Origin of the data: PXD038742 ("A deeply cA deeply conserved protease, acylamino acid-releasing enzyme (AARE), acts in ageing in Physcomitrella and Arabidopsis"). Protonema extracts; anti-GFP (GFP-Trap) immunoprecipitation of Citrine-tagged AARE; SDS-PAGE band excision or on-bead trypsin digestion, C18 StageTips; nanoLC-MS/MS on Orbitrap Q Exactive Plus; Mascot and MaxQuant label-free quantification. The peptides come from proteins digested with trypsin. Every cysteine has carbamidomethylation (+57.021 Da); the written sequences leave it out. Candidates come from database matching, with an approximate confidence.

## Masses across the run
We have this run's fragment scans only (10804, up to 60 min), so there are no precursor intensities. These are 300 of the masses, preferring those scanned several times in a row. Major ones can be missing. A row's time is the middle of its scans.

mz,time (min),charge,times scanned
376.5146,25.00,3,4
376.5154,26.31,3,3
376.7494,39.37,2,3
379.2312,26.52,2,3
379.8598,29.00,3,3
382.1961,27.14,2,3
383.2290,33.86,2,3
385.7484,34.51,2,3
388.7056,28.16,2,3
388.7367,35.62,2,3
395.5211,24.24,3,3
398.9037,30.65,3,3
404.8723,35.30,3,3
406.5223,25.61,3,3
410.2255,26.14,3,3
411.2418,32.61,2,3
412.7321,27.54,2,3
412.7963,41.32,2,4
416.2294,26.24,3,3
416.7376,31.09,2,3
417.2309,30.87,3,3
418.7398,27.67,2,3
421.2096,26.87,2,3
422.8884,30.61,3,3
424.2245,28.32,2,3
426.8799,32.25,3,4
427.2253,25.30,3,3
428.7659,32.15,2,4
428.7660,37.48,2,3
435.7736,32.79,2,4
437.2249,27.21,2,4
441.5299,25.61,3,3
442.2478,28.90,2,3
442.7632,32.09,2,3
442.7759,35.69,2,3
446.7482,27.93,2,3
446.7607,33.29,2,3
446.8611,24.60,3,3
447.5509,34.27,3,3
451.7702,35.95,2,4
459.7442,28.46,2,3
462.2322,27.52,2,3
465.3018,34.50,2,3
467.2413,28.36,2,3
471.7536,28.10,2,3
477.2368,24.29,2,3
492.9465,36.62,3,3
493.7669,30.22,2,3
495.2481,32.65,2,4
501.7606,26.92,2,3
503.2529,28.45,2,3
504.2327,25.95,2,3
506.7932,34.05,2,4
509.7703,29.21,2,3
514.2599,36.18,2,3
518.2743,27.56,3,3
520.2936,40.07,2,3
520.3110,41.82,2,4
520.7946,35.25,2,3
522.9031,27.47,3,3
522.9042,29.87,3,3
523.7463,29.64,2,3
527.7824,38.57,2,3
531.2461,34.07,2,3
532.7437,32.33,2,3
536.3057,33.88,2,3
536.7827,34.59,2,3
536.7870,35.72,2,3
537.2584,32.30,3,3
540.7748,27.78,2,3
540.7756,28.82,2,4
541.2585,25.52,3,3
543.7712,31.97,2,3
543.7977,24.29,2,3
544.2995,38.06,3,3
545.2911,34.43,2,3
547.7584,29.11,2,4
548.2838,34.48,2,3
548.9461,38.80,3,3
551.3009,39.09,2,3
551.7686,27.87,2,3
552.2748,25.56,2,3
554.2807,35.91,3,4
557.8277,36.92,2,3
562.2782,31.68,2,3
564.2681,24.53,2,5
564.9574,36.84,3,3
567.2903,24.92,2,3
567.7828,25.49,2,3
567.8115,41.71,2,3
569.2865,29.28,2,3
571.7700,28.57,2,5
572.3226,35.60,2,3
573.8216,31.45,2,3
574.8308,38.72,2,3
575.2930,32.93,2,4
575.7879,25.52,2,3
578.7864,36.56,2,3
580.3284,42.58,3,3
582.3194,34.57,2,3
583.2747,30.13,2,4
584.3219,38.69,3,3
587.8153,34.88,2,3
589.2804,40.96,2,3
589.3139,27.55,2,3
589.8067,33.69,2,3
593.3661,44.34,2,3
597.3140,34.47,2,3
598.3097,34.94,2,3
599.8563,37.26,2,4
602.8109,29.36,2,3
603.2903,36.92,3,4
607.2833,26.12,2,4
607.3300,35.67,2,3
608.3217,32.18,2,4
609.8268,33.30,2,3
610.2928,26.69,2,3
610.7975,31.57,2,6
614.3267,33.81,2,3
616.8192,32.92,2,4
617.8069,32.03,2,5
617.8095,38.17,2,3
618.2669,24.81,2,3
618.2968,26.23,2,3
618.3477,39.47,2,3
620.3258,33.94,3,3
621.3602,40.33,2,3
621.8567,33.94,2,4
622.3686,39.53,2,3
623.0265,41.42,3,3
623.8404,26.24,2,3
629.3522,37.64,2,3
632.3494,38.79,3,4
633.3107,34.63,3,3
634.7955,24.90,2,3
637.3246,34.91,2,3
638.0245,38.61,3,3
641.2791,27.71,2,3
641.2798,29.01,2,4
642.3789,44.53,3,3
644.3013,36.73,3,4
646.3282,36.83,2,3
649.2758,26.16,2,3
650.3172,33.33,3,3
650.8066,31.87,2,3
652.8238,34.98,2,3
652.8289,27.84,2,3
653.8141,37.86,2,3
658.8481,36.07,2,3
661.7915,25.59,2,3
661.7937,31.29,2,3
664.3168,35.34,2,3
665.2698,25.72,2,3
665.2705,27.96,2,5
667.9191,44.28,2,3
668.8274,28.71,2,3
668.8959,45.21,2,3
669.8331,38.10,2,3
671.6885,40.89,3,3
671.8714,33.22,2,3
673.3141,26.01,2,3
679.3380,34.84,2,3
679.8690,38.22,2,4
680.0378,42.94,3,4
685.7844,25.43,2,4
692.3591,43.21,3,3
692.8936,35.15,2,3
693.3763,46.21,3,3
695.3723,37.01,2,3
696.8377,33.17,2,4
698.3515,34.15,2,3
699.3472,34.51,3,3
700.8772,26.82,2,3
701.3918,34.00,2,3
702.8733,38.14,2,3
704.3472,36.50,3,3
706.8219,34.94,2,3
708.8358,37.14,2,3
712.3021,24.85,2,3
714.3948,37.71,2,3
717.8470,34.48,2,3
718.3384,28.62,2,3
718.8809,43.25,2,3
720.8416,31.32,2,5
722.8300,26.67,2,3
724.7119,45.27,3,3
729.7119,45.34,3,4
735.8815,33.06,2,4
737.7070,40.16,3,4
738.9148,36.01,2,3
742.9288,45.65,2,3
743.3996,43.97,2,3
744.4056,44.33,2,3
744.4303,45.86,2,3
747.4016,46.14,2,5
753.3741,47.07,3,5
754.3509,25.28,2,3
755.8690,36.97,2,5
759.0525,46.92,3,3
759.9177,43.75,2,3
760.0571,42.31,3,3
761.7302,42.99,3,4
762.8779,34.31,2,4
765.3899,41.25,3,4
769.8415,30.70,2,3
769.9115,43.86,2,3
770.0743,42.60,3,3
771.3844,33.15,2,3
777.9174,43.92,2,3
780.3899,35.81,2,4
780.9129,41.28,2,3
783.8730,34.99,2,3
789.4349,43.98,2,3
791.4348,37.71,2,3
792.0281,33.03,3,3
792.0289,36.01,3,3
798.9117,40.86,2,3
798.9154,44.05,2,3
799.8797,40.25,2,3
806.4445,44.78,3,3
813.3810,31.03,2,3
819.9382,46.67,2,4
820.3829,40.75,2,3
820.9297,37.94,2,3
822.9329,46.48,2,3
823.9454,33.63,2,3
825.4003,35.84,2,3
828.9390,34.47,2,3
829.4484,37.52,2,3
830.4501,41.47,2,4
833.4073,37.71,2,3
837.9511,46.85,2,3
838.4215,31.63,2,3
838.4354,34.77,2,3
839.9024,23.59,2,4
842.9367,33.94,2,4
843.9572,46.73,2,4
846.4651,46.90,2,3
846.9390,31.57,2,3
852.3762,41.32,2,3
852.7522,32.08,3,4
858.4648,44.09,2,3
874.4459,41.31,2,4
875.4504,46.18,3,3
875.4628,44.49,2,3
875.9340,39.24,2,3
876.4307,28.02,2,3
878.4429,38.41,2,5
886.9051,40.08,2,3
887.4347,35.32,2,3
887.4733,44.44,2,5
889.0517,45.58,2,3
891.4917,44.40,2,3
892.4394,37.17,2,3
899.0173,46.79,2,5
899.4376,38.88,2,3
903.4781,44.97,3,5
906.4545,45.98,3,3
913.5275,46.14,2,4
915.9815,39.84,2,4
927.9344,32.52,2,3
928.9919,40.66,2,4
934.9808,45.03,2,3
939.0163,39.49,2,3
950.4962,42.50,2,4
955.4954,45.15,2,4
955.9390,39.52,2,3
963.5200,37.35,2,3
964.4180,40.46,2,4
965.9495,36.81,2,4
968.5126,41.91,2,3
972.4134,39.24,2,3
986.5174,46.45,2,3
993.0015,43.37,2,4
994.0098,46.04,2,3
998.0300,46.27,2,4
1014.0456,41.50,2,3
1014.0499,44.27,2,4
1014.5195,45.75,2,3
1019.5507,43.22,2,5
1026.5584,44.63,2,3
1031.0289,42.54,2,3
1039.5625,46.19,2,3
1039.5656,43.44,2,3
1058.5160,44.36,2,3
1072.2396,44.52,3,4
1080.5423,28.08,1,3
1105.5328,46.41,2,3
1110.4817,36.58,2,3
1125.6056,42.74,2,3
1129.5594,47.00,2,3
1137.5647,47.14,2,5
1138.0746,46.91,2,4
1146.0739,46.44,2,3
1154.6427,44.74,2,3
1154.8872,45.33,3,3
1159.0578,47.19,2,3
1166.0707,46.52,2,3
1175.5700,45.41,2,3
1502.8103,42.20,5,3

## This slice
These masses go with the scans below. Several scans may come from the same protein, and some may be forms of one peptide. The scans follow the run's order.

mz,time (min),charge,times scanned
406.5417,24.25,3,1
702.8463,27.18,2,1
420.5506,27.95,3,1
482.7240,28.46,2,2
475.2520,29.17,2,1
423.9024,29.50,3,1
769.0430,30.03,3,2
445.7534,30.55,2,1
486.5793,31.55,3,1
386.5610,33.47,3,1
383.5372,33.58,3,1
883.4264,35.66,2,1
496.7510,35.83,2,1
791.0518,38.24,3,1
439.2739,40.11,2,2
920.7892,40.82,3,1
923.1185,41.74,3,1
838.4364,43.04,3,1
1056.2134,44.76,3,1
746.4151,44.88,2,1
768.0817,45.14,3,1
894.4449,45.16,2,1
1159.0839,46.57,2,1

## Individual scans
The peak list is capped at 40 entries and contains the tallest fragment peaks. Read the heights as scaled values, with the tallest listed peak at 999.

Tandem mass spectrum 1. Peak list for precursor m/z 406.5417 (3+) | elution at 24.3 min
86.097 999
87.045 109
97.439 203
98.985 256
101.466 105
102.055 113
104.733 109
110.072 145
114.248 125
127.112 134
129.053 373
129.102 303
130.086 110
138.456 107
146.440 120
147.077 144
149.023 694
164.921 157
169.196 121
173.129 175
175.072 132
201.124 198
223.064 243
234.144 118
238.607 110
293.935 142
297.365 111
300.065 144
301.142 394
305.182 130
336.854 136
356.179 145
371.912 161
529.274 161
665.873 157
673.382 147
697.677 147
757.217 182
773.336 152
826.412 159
Peaks accounted for: 86.097 [imm(L/I)], 129.102 [y1-H2O], 201.124 [b2], 173.129 [a2], 529.274 [y5], 826.412 [y8-NH3], 110.072 [imm(H)], 305.182 [y3], 234.144 [y2], 130.086 [y1-NH3]
Suggested sequence: LSSSSNLSHASK [70%]
From: Uncharacterized protein (LOC112274340, A0A2K1L2M9, Physcomitrium patens), if the peptide is right

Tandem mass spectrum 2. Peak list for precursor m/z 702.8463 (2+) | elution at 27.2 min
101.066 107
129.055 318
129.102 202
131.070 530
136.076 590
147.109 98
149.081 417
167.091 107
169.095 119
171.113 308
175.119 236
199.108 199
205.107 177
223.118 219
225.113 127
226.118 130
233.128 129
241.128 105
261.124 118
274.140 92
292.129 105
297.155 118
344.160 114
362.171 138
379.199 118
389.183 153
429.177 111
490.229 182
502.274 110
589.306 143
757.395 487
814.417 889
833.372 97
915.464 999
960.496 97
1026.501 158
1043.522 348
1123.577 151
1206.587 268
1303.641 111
Peaks accounted for: 915.464 [y10], 814.417 [y9], 136.076 [imm(Y)], 757.395 [y8], 1043.522 [y11], 171.113 [a2], 1206.587 [y12], 175.119 [y1], 199.108 [b2], 490.229 [b4], 1026.501 [y11-NH3], 389.183 [internal-PYQ], 589.306 [y6], 362.171 [b3], 226.118 [internal-GPA], 233.128 [internal-PY-CO], 261.124 [internal-PY], 379.199 [y8^2], 344.160 [b3-H2O], 1303.641 [y13], 502.274 [y5], 292.129 [internal-YQ]
Suggested sequence: TPYQTGPASGGVNR [99%]
From: Eukaryotic translation initiation factor 3 subunit C (LOC112290602, A0A2K1JLF8, Physcomitrium patens)

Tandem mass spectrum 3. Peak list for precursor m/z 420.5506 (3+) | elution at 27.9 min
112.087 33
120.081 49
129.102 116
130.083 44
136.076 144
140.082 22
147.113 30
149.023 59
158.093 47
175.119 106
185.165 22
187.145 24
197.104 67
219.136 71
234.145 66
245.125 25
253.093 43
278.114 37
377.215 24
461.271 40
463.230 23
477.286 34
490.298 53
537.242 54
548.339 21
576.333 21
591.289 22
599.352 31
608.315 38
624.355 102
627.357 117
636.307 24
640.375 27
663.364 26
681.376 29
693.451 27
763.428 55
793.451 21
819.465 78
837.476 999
Peaks accounted for: 136.076 [imm(Y)], 129.102 [y1-H2O], 234.145 [y2], 537.242 [b5], 461.271 [y4], 608.315 [a6], 147.113 [y1], 636.307 [b6]
Suggested sequence: VDHQGVYNLSK [90%]
From: NAD(P)-binding domain-containing protein (LOC112277312, A0A2K1IDM6, Physcomitrium patens)

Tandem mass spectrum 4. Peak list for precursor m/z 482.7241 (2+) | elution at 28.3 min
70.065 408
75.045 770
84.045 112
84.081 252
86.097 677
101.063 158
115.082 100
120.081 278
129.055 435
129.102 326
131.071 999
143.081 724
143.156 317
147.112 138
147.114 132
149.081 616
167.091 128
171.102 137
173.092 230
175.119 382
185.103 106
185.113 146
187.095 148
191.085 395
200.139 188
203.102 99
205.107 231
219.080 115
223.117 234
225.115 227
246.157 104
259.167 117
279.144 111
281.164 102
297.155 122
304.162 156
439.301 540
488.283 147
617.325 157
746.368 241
Peaks accounted for: 86.097 [imm(L/I)], 191.085 [a2], 175.119 [y1], 746.368 [y6], 617.325 [y5], 304.162 [y2], 488.283 [y4], 219.080 [b2], 84.045 [imm(E-H2O)]
Suggested sequence: SMEEAIER [99%]
From: Glycine-rich RNA-binding protein (LOC112289598, A0A2K1JP38, Physcomitrium patens)

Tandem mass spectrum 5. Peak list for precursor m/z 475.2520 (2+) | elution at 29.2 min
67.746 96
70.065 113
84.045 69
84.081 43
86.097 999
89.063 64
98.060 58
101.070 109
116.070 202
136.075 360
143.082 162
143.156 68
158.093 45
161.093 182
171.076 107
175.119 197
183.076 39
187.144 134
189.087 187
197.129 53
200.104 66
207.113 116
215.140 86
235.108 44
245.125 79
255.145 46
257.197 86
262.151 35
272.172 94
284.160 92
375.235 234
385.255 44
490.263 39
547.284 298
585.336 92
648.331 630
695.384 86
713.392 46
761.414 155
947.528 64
Peaks accounted for: 86.097 [imm(L/I)], 648.331 [y6], 547.284 [y5], 375.235 [y3], 175.119 [y1], 189.087 [b2], 161.093 [a2], 761.414 [y7], 187.144 [internal-TI-CO], 171.076 [b2-H2O], 284.160 [b3-H2O], 215.140 [internal-TI], 245.125 [y2-NH3], 197.129 [internal-TI-H2O], 158.093 [y1-NH3], 490.263 [y4], 262.151 [y2]
Suggested sequence: STITGDLSR [99%]
From: NAD(P)-binding domain-containing protein (LOC112277312, A0A2K1IDM6, Physcomitrium patens)

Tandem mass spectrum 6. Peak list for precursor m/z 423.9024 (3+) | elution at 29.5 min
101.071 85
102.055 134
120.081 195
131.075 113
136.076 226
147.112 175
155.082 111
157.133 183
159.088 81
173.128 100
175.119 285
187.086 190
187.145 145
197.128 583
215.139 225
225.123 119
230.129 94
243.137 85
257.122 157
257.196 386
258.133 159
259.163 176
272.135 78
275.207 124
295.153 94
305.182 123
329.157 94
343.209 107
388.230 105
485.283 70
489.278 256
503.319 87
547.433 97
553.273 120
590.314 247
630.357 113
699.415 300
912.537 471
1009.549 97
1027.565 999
Peaks accounted for: 1027.565 [y9], 912.537 [y8], 699.415 [y6], 175.119 [y1], 489.278 [y4], 215.139 [a2], 102.055 [a1], 553.273 [b5-H2O], 225.123 [b2-H2O], 388.230 [y3], 1009.549 [y9-H2O], 329.157 [internal-DGR], 243.137 [b2], 272.135 [y2-NH3]
Suggested sequence: ELDGRPITVNR [99%]
From: Glycine-rich RNA-binding protein (LOC112289598, A0A2K1JP38, Physcomitrium patens)

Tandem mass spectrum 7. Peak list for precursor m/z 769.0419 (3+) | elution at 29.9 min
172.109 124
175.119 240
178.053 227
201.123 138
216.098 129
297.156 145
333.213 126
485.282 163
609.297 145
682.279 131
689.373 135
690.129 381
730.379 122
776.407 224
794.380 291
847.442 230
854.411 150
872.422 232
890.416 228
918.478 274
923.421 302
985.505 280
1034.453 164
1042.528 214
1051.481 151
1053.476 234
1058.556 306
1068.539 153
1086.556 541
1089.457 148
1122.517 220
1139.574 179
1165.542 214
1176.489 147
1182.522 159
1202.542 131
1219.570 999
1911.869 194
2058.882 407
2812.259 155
Peaks accounted for: 1219.570 [y11], 1086.556 [b11], 1058.556 [a11], 923.421 [y8], 794.380 [y7], 985.505 [b10], 872.422 [b9], 1122.517 [y10], 1034.453 [y9-NH3], 1068.539 [b11-H2O], 1051.481 [y9], 854.411 [b9-H2O], 609.297 [y5], 297.156 [internal-PAQ], 1202.542 [y11-NH3]
Suggested sequence: SSANRPASTLTPAQEGQNNSFK [90%]
From: NAD(P)-binding domain-containing protein (LOC112277312, A0A2K1IDM6, Physcomitrium patens)

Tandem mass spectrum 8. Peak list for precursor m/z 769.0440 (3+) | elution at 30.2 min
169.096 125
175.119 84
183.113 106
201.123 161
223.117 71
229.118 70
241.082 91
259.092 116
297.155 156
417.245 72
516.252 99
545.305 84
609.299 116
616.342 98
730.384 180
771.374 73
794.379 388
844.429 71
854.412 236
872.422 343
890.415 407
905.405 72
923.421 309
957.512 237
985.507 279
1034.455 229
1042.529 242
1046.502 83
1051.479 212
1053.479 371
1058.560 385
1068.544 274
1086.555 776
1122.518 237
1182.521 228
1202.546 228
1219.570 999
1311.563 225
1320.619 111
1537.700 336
The same precursor as scan 7 and at about the same time. Recurring here: that scan's b10, b11, y5, y7, y8, y9, y10 and y11.
Peaks accounted for: 1219.570 [y11], 1086.555 [b11], 794.379 [y7], 1058.560 [a11], 872.422 [b9], 923.421 [y8], 985.507 [b10], 1068.544 [b11-H2O], 957.512 [a10], 1122.518 [y10], 854.412 [b9-H2O], 1034.455 [y9-NH3], 1202.546 [y11-NH3], 1051.479 [y9], 297.155 [internal-PAQ], 169.096 [internal-PA], 609.299 [y5], 1320.619 [y12], 516.252 [b5], 771.374 [b8], 905.405 [y8-H2O], 844.429 [a9]
Suggested sequence: SSANRPASTLTPAQEGQNNSFK [90%]
From: NAD(P)-binding domain-containing protein (LOC112277312, A0A2K1IDM6, Physcomitrium patens)

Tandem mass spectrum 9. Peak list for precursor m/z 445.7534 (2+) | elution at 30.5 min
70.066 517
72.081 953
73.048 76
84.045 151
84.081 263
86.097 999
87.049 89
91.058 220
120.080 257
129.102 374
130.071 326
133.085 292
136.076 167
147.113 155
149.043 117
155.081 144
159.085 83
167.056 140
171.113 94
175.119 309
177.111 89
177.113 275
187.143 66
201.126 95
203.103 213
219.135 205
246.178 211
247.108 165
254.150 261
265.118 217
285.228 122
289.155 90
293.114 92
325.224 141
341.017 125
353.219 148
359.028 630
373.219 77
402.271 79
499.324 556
Peaks accounted for: 72.081 [imm(V)], 499.324 [y5], 70.066 [imm(P)], 129.102 [y1-H2O], 84.081 [imm(K-NH3)], 254.150 [internal-VPG], 265.118 [a2], 246.178 [y2], 136.076 [imm(Y)], 147.113 [y1], 84.045 [imm(E-H2O)], 353.219 [internal-VPGV], 293.114 [b2], 402.271 [y4]
Suggested sequence: EYVPGVVK [99%]
From: Elongation factor G, chloroplastic (LOC112289622, A0A2K1JQF3, Physcomitrium patens)

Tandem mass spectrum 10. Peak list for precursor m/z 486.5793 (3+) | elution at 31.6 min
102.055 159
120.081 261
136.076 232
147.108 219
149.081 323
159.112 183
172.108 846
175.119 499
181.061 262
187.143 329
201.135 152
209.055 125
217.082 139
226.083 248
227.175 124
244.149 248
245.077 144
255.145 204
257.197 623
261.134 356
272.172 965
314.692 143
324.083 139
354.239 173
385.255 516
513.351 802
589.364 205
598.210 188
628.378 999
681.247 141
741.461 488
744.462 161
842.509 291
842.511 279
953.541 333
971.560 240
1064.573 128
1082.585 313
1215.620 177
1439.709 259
Peaks accounted for: 628.378 [y5], 272.172 [y2], 513.351 [y4], 385.255 [y3], 175.119 [y1], 741.461 [y6], 953.541 [y8-H2O], 1082.585 [y9-H2O], 842.509 [y7], 226.083 [b2-NH3], 971.560 [y8], 255.145 [y2-NH3], 598.210 [b5-H2O], 1215.620 [y10], 102.055 [imm(E)], 245.077 [internal-DE], 314.692 [y5^2], 217.082 [internal-DE-CO]
Suggested sequence: QNDEETLDKLPR [99%]
From: NAD(P)-binding domain-containing protein (LOC112277312, A0A2K1IDM6, Physcomitrium patens)

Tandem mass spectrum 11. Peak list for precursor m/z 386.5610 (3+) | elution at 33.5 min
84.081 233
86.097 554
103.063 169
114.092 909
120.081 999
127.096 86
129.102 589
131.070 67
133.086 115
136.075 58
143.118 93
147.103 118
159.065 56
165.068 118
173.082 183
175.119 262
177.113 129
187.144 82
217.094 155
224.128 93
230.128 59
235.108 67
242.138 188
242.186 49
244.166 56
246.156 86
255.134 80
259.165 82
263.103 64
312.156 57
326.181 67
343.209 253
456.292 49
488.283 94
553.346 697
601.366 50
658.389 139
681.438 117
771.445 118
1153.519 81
Peaks accounted for: 120.081 [imm(F)], 553.346 [y5], 86.097 [imm(L/I)], 175.119 [y1], 343.209 [y3], 84.081 [imm(K-NH3)], 681.438 [y6], 246.156 [y2], 235.108 [a2], 326.181 [y3-NH3], 263.103 [b2], 242.186 [internal-LK], 456.292 [y4]
Suggested sequence: FDTLKPLPAR [99%]
From: Uncharacterized protein (LOC112274340, A0A2K1L2M9, Physcomitrium patens)

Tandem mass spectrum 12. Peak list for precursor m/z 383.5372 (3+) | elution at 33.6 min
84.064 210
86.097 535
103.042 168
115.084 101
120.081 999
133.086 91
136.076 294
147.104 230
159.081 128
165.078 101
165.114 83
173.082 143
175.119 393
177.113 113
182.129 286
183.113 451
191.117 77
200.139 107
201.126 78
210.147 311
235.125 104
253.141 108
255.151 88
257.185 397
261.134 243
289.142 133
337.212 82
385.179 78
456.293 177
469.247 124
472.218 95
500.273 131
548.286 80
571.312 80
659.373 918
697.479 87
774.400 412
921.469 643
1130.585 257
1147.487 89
Peaks accounted for: 120.081 [imm(F)], 659.373 [y5], 921.469 [y7], 774.400 [y6], 175.119 [y1], 500.273 [y3-NH3], 200.139 [a2], 472.218 [b4-H2O], 571.312 [y4-NH3]
Suggested sequence: QVFDAAWRR [90%]
From: NAD(P)-binding domain-containing protein (LOC112277312, A0A2K1IDM6, Physcomitrium patens)

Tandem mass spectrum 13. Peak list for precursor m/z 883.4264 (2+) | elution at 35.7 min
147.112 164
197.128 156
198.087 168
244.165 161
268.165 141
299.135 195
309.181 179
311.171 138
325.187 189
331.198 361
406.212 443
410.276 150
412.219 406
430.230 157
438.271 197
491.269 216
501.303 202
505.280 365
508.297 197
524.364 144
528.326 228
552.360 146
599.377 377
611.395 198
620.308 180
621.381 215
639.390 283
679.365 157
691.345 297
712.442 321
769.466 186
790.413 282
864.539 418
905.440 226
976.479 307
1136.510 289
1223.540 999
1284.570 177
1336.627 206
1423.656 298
Peaks accounted for: 1223.540 [y11], 406.212 [y3], 412.219 [b4-H2O], 505.280 [y4], 976.479 [y9], 1423.656 [y13], 691.345 [y6], 1136.510 [y10], 790.413 [y7], 905.440 [y8], 1336.627 [y12], 325.187 [b3-H2O], 620.308 [y5], 147.112 [y1], 430.230 [b4], 197.128 [b2-H2O]
Suggested sequence: ITQSISCADVADVCVK [99%]
From: NAD(P)-binding domain-containing protein (LOC112277312, A0A2K1IDM6, Physcomitrium patens)

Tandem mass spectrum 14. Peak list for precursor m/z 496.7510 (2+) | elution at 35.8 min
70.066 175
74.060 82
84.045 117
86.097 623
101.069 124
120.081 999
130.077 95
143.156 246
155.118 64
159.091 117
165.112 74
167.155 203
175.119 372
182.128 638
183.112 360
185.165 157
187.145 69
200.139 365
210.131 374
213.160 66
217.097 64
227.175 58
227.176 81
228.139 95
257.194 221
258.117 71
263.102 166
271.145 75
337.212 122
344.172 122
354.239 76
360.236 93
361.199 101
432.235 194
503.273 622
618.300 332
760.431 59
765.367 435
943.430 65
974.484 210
Compared with scan 12, the neutral mass is about 156.10 Da lighter. The peaks in common include that scan's y1. Shifted by that mass: scan 12's y5 to 503.273 (y4 here), y6 to 618.300 (y5 here), y7 to 765.367 (y6 here).
Peaks accounted for: 120.081 [imm(F)], 503.273 [y4], 765.367 [y6], 175.119 [y1], 200.139 [a2], 618.300 [y5], 432.235 [y3], 263.102 [internal-FD], 344.172 [y2-NH3], 159.091 [imm(W)], 84.045 [imm(Q-NH3)], 361.199 [y2]
Suggested sequence: QVFDAAWR [99%]
From: NAD(P)-binding domain-containing protein (LOC112277312, A0A2K1IDM6, Physcomitrium patens)

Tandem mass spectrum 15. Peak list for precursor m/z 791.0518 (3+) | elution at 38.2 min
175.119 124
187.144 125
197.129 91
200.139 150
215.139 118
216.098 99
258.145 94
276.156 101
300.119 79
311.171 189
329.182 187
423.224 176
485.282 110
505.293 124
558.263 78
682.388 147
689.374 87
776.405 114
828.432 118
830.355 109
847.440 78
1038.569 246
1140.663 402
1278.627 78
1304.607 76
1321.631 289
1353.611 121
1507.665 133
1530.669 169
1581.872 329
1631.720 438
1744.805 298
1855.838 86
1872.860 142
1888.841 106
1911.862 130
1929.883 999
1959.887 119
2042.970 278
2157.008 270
Peaks accounted for: 1929.883 [y17], 1631.720 [y14], 1744.805 [y15], 2042.970 [y18], 2157.008 [y19], 311.171 [b3-H2O], 329.182 [b3], 423.224 [y3], 1530.669 [y13], 1872.860 [y16], 1911.862 [y17-H2O], 187.144 [a2], 215.139 [b2], 830.355 [y6], 276.156 [y2], 216.098 [internal-TN], 258.145 [y2-H2O], 197.129 [b2-H2O], 1855.838 [y16-NH3], 300.119 [internal-PSD]
Suggested sequence: LTNLGQLTSASRPSDEYDFEK [99%]
From: NAD(P)-binding domain-containing protein (LOC112277312, A0A2K1IDM6, Physcomitrium patens)

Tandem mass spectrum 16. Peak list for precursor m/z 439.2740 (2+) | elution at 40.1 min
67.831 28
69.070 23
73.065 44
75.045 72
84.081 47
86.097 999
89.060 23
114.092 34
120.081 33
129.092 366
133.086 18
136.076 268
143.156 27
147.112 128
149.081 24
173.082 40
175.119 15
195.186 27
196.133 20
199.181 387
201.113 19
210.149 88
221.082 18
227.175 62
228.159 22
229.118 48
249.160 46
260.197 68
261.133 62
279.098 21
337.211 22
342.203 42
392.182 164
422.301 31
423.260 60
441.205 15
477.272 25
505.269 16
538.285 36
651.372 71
Peaks accounted for: 86.097 [imm(L/I)], 199.181 [a2], 136.076 [imm(Y)], 392.182 [internal-LDY], 147.112 [y1], 651.372 [y5], 260.197 [y2], 227.175 [b2], 261.133 [y4-NH3^2], 423.260 [y3], 229.118 [internal-LD], 84.081 [imm(K-NH3)], 342.203 [internal-ILD], 538.285 [y4], 279.098 [internal-DY], 505.269 [internal-ILDY]
Suggested sequence: LILDYIK [98%]
From: NAD(P)-binding domain-containing protein (LOC112277312, A0A2K1IDM6, Physcomitrium patens)

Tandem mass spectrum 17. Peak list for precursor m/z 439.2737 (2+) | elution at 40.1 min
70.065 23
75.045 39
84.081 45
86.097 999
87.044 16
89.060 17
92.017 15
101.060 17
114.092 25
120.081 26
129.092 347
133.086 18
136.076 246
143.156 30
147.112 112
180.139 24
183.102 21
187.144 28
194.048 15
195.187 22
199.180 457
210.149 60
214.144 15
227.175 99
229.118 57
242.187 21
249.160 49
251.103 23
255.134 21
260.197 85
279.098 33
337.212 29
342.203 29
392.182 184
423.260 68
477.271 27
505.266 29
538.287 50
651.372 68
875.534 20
The same precursor as scan 16 and at about the same time. The peaks in common include scan 16's b2, y1, y2, y3, y4 and y5.
Peaks accounted for: 86.097 [imm(L/I)], 199.180 [a2], 136.076 [imm(Y)], 392.182 [internal-LDY], 147.112 [y1], 227.175 [b2], 260.197 [y2], 423.260 [y3], 651.372 [y5], 229.118 [internal-LD], 538.287 [y4], 84.081 [imm(K-NH3)], 279.098 [internal-DY], 505.266 [internal-ILDY], 342.203 [internal-ILD], 251.103 [internal-DY-CO], 242.187 [y2-H2O]
Suggested sequence: LILDYIK [98%]
From: NAD(P)-binding domain-containing protein (LOC112277312, A0A2K1IDM6, Physcomitrium patens)

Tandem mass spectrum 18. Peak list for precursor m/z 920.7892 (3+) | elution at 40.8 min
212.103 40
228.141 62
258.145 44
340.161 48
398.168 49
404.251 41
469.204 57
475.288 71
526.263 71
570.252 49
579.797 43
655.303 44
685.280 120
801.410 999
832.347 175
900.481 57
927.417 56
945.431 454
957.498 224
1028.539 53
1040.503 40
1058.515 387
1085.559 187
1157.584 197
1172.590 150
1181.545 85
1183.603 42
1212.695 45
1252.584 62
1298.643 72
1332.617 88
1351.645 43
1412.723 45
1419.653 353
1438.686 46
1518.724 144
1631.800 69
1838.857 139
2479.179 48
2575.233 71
Peaks accounted for: 801.410 [y7], 1419.653 [y14], 957.498 [y9], 1085.559 [y11], 1172.590 [y12], 1518.724 [y15], 1332.617 [y13], 526.263 [internal-PNDAK], 475.288 [y4], 1631.800 [y16], 469.204 [internal-PGGQE], 900.481 [y8], 1028.539 [y10], 570.252 [internal-PGGQET], 398.168 [internal-PNDA], 2479.179 [y24], 340.161 [internal-PGGQ], 258.145 [y2-H2O], 655.303 [internal-PNDAKE], 404.251 [y3], 212.103 [internal-PN]
Suggested sequence: ALPGGQETDFILVSCSGAGVPNDAKEK [99%]
From: NAD(P)-binding domain-containing protein (LOC112277312, A0A2K1IDM6, Physcomitrium patens)

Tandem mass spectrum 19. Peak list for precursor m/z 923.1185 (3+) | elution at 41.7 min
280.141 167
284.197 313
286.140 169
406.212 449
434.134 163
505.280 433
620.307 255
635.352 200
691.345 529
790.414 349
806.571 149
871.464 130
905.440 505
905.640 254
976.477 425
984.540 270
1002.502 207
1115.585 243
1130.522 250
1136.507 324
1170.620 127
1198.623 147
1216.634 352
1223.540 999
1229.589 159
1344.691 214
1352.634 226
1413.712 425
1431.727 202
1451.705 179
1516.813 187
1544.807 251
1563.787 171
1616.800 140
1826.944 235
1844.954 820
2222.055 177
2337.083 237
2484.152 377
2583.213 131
Against scan 13, the neutral mass is about 1001.50 Da heavier. Shared peaks include scan 13's y4, y5, y6, y7, y8, y9, y10 and y11. Moved by the same mass: scan 13's b4 to 1431.727 (b13 here).
Peaks accounted for: 1223.540 [y11], 691.345 [y6], 905.440 [y8], 406.212 [y3], 505.280 [y4], 976.477 [y9], 1413.712 [b13-H2O], 2484.152 [y22], 1216.634 [b11], 790.414 [y7], 1136.507 [y10], 284.197 [b3], 620.307 [y5], 1544.807 [b14], 1115.585 [b10], 2337.083 [y21], 1344.691 [b12], 1002.502 [b9], 1431.727 [b13], 1516.813 [a14], 2222.055 [y20], 286.140 [internal-ADV], 434.134 [internal-SCAD], 1198.623 [b11-H2O], 2583.213 [y23]
Suggested sequence: ALVFDQGDRITQSISCADVADVCVK [99%]
From: NAD(P)-binding domain-containing protein (LOC112277312, A0A2K1IDM6, Physcomitrium patens)

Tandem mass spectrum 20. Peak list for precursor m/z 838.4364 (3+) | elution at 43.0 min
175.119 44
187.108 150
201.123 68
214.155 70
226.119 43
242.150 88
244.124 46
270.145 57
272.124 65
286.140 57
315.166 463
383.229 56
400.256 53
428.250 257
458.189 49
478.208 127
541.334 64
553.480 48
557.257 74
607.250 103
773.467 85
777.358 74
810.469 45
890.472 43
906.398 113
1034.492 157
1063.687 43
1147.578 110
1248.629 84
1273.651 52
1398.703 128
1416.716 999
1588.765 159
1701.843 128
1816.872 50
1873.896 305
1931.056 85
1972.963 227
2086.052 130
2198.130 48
Peaks accounted for: 1416.716 [y13], 315.166 [b3], 1873.896 [y18], 428.250 [b4], 1972.963 [y19], 1588.765 [y15], 1034.492 [y9], 187.108 [b2], 2086.052 [y20], 1701.843 [y16], 1398.703 [y13-H2O], 478.208 [y4], 906.398 [y8], 1147.578 [y10], 607.250 [y5], 242.150 [internal-QI], 1248.629 [y11], 777.358 [y7], 214.155 [internal-QI-CO], 272.124 [internal-VGD], 541.334 [b5], 270.145 [internal-PAT], 286.140 [internal-GDL], 383.229 [internal-PATL], 400.256 [a4], 1816.872 [y17]
Suggested sequence: SVQIIVGDLGDPATLKEAVEGCNK [99%]
From: NAD(P)-binding domain-containing protein (LOC112277312, A0A2K1IDM6, Physcomitrium patens)

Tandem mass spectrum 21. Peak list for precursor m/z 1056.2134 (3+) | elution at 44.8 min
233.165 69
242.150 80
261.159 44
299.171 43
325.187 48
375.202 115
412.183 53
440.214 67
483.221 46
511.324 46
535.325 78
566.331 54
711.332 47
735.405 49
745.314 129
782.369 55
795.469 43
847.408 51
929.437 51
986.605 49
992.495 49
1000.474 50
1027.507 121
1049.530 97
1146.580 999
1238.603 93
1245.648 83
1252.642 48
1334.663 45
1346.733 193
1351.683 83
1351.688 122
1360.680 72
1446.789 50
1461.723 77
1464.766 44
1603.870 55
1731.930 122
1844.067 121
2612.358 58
Peaks accounted for: 1146.580 [y12], 1027.507 [b10], 1049.530 [y11], 1238.603 [b12], 1351.683 [b13], 1245.648 [y13], 242.150 [internal-LQ], 1461.723 [y15], 1360.680 [y14], 566.331 [internal-PNLLQ], 412.183 [internal-PGGAE], 735.405 [y7], 325.187 [internal-PNL], 511.324 [b5], 483.221 [internal-PGGAEA], 1334.663 [b13-NH3], 1464.766 [b14], 299.171 [internal-ANL]
Suggested sequence: LVANLADSENPNLLQLTDVPGGAEAFDLAAK [90%]
From: Uncharacterized protein (LOC112274340, A0A2K1L2M9, Physcomitrium patens)

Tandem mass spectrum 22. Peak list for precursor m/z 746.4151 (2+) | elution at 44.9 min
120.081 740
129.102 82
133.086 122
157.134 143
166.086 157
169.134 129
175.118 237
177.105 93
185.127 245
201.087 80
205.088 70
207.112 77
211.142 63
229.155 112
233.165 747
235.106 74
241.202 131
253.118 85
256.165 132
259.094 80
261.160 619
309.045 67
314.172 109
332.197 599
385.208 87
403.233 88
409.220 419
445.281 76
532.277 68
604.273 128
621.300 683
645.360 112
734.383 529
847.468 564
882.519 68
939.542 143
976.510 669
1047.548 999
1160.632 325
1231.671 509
Peaks accounted for: 1047.548 [y9], 233.165 [a2], 120.081 [imm(F)], 621.300 [y5], 976.510 [y8], 261.160 [b2], 332.197 [b3], 847.468 [y7], 734.383 [y6], 1231.671 [y11], 409.220 [y3], 1160.632 [y10], 185.127 [internal-LA], 175.118 [y1], 157.134 [internal-LA-CO], 256.165 [internal-ALA], 604.273 [y5-NH3], 645.360 [b6], 314.172 [internal-LAE], 385.208 [internal-ALAE], 201.087 [internal-AE], 207.112 [internal-YA-CO], 445.281 [b4], 235.106 [internal-YA], 211.142 [internal-LP]
Suggested sequence: FLALAEILPDYAR [50%] / FIALAEILPDYAR [50%]
I/L variants: identical fragment masses.
From: Uncharacterized protein (LOC112274340, A0A2K1L2M9, Physcomitrium patens)

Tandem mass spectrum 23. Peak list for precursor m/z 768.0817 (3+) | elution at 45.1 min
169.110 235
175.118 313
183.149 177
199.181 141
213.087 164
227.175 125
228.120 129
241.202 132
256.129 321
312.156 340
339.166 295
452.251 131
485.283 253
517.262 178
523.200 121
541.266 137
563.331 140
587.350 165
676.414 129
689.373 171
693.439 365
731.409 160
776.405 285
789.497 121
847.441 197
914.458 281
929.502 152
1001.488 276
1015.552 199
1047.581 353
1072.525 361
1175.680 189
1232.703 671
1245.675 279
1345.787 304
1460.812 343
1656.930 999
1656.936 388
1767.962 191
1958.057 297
Peaks accounted for: 1656.930 [y14], 1232.703 [y10], 1047.581 [y8], 1460.812 [y12], 312.156 [internal-PVD], 256.129 [b3-H2O], 175.118 [y1], 1345.787 [y11], 1958.057 [y17], 1767.962 [y15-H2O], 1175.680 [y9], 517.262 [b6], 199.181 [internal-LL-CO], 563.331 [y4], 676.414 [y5], 227.175 [internal-LL], 789.497 [y6]
Suggested sequence: SSVATAEPVDLGKEELLQFLR [99%]
From: Uncharacterized protein (LOC112288143, A0A2K1JTF1, Physcomitrium patens)

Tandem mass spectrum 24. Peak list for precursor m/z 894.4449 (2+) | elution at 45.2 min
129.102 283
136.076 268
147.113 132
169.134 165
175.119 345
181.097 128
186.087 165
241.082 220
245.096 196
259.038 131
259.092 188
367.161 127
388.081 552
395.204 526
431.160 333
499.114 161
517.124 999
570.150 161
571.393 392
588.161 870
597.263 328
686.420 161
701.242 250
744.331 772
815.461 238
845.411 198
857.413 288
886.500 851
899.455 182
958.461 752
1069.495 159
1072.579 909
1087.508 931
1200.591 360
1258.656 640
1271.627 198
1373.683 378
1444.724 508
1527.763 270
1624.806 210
Peaks accounted for: 1072.579 [y9], 886.500 [y8], 1258.656 [y10], 1444.724 [y12], 571.393 [y5], 1373.683 [y11], 175.119 [y1], 431.160 [internal-PM(+15.99)AD], 1527.763 [y13-CH4SO], 815.461 [y7], 1624.806 [y14-CH4SO], 169.134 [a2], 686.420 [y6]
Suggested sequence: VPM(+15.99)ADWWAEDLAVLR [99%]
From: Uncharacterized protein (LOC112274340, A0A2K1L2M9, Physcomitrium patens)

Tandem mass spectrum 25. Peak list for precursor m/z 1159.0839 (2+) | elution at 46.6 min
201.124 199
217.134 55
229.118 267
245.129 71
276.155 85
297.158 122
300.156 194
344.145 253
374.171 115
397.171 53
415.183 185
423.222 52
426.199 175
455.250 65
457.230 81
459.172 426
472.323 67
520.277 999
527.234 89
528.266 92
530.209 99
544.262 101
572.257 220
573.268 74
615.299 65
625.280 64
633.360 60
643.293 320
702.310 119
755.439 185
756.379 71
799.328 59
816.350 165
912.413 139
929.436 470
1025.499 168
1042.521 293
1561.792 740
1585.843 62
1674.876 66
Peaks accounted for: 520.277 [y4], 1561.792 [y13], 459.172 [b4], 643.293 [b6], 229.118 [b2], 344.145 [b3], 572.257 [b5], 201.124 [a2], 300.156 [internal-DIA], 415.183 [internal-DDIA], 426.199 [internal-PAQE], 297.158 [internal-PAQ], 702.310 [internal-PAQEFE], 374.171 [internal-PFE], 544.262 [a5], 276.155 [y2], 457.230 [internal-LDDI], 573.268 [internal-PAQEF], 756.379 [b7], 245.129 [internal-PF], 1674.876 [y14], 615.299 [a6], 625.280 [b6-H2O], 633.360 [y5], 217.134 [internal-PF-CO], 423.222 [y3]
Suggested sequence: DLDDIALPAQEFENLIPFEK [99%]
From: RNA helicase (LOC112281743, A0A2K1L9I4, Physcomitrium patens)

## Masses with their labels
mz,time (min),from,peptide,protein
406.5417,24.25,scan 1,LSSSSNLSHASK (uncertain),"Uncharacterized protein (A0A2K1L2M9), if the peptide is right"
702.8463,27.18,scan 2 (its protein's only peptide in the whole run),TPYQTGPASGGVNR,Eukaryotic translation initiation factor 3 subunit C (A0A2K1JLF8) (rests on one peptide)
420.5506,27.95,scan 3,VDHQGVYNLSK,NAD(P)-binding domain-containing protein (A0A2K1IDM6)
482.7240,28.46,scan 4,SMEEAIER,Glycine-rich RNA-binding protein (A0A2K1JP38)
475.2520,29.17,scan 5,STITGDLSR,NAD(P)-binding domain-containing protein (A0A2K1IDM6)
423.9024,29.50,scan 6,ELDGRPITVNR,Glycine-rich RNA-binding protein (A0A2K1JP38)
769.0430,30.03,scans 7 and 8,SSANRPASTLTPAQEGQNNSFK,NAD(P)-binding domain-containing protein (A0A2K1IDM6)
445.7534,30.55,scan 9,EYVPGVVK,"Elongation factor G, chloroplastic (A0A2K1JQF3)"
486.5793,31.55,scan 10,QNDEETLDKLPR,NAD(P)-binding domain-containing protein (A0A2K1IDM6)
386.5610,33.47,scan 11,FDTLKPLPAR,Uncharacterized protein (A0A2K1L2M9)
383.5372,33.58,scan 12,QVFDAAWRR,NAD(P)-binding domain-containing protein (A0A2K1IDM6)
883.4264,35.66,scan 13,ITQSISCADVADVCVK,NAD(P)-binding domain-containing protein (A0A2K1IDM6)
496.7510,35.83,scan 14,QVFDAAWR,NAD(P)-binding domain-containing protein (A0A2K1IDM6)
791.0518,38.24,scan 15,LTNLGQLTSASRPSDEYDFEK,NAD(P)-binding domain-containing protein (A0A2K1IDM6)
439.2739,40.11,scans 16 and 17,LILDYIK,NAD(P)-binding domain-containing protein (A0A2K1IDM6)
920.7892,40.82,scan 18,ALPGGQETDFILVSCSGAGVPNDAKEK,NAD(P)-binding domain-containing protein (A0A2K1IDM6)
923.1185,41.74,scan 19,ALVFDQGDRITQSISCADVADVCVK,NAD(P)-binding domain-containing protein (A0A2K1IDM6)
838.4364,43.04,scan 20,SVQIIVGDLGDPATLKEAVEGCNK,NAD(P)-binding domain-containing protein (A0A2K1IDM6)
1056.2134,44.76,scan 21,LVANLADSENPNLLQLTDVPGGAEAFDLAAK,Uncharacterized protein (A0A2K1L2M9)
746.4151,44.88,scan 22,FLALAEILPDYAR (I or L uncertain),Uncharacterized protein (A0A2K1L2M9)
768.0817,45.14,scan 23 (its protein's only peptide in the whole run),SSVATAEPVDLGKEELLQFLR,Uncharacterized protein (A0A2K1JTF1) (rests on one peptide)
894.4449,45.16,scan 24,VPM(+15.99)ADWWAEDLAVLR,Uncharacterized protein (A0A2K1L2M9)
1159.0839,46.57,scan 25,DLDDIALPAQEFENLIPFEK,RNA helicase (A0A2K1L9I4)

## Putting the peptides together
- Scans 3, 5, 7, 8, 10, 12, 13, 14, 15, 16, 17, 18, 19 and 20: 12 peptides of NAD(P)-binding domain-containing protein (LOC112277312, A0A2K1IDM6, Physcomitrium patens). These scans cover residues 159-188, 238-273, 282-301, 480-535 and 571-595 of its 647 residues.
- Scans 4 and 6: 2 peptides of Glycine-rich RNA-binding protein (LOC112289598, A0A2K1JP38, Physcomitrium patens). These scans cover residues 60-67 and 72-82 of its 260 residues.
- Scans 11, 21, 22 and 24: 4 peptides of Uncharacterized protein (LOC112274340, A0A2K1L2M9, Physcomitrium patens). These scans cover residues 7-16, 77-107, 229-243 and 445-457 of its 659 residues. Scan 1 may belong here too.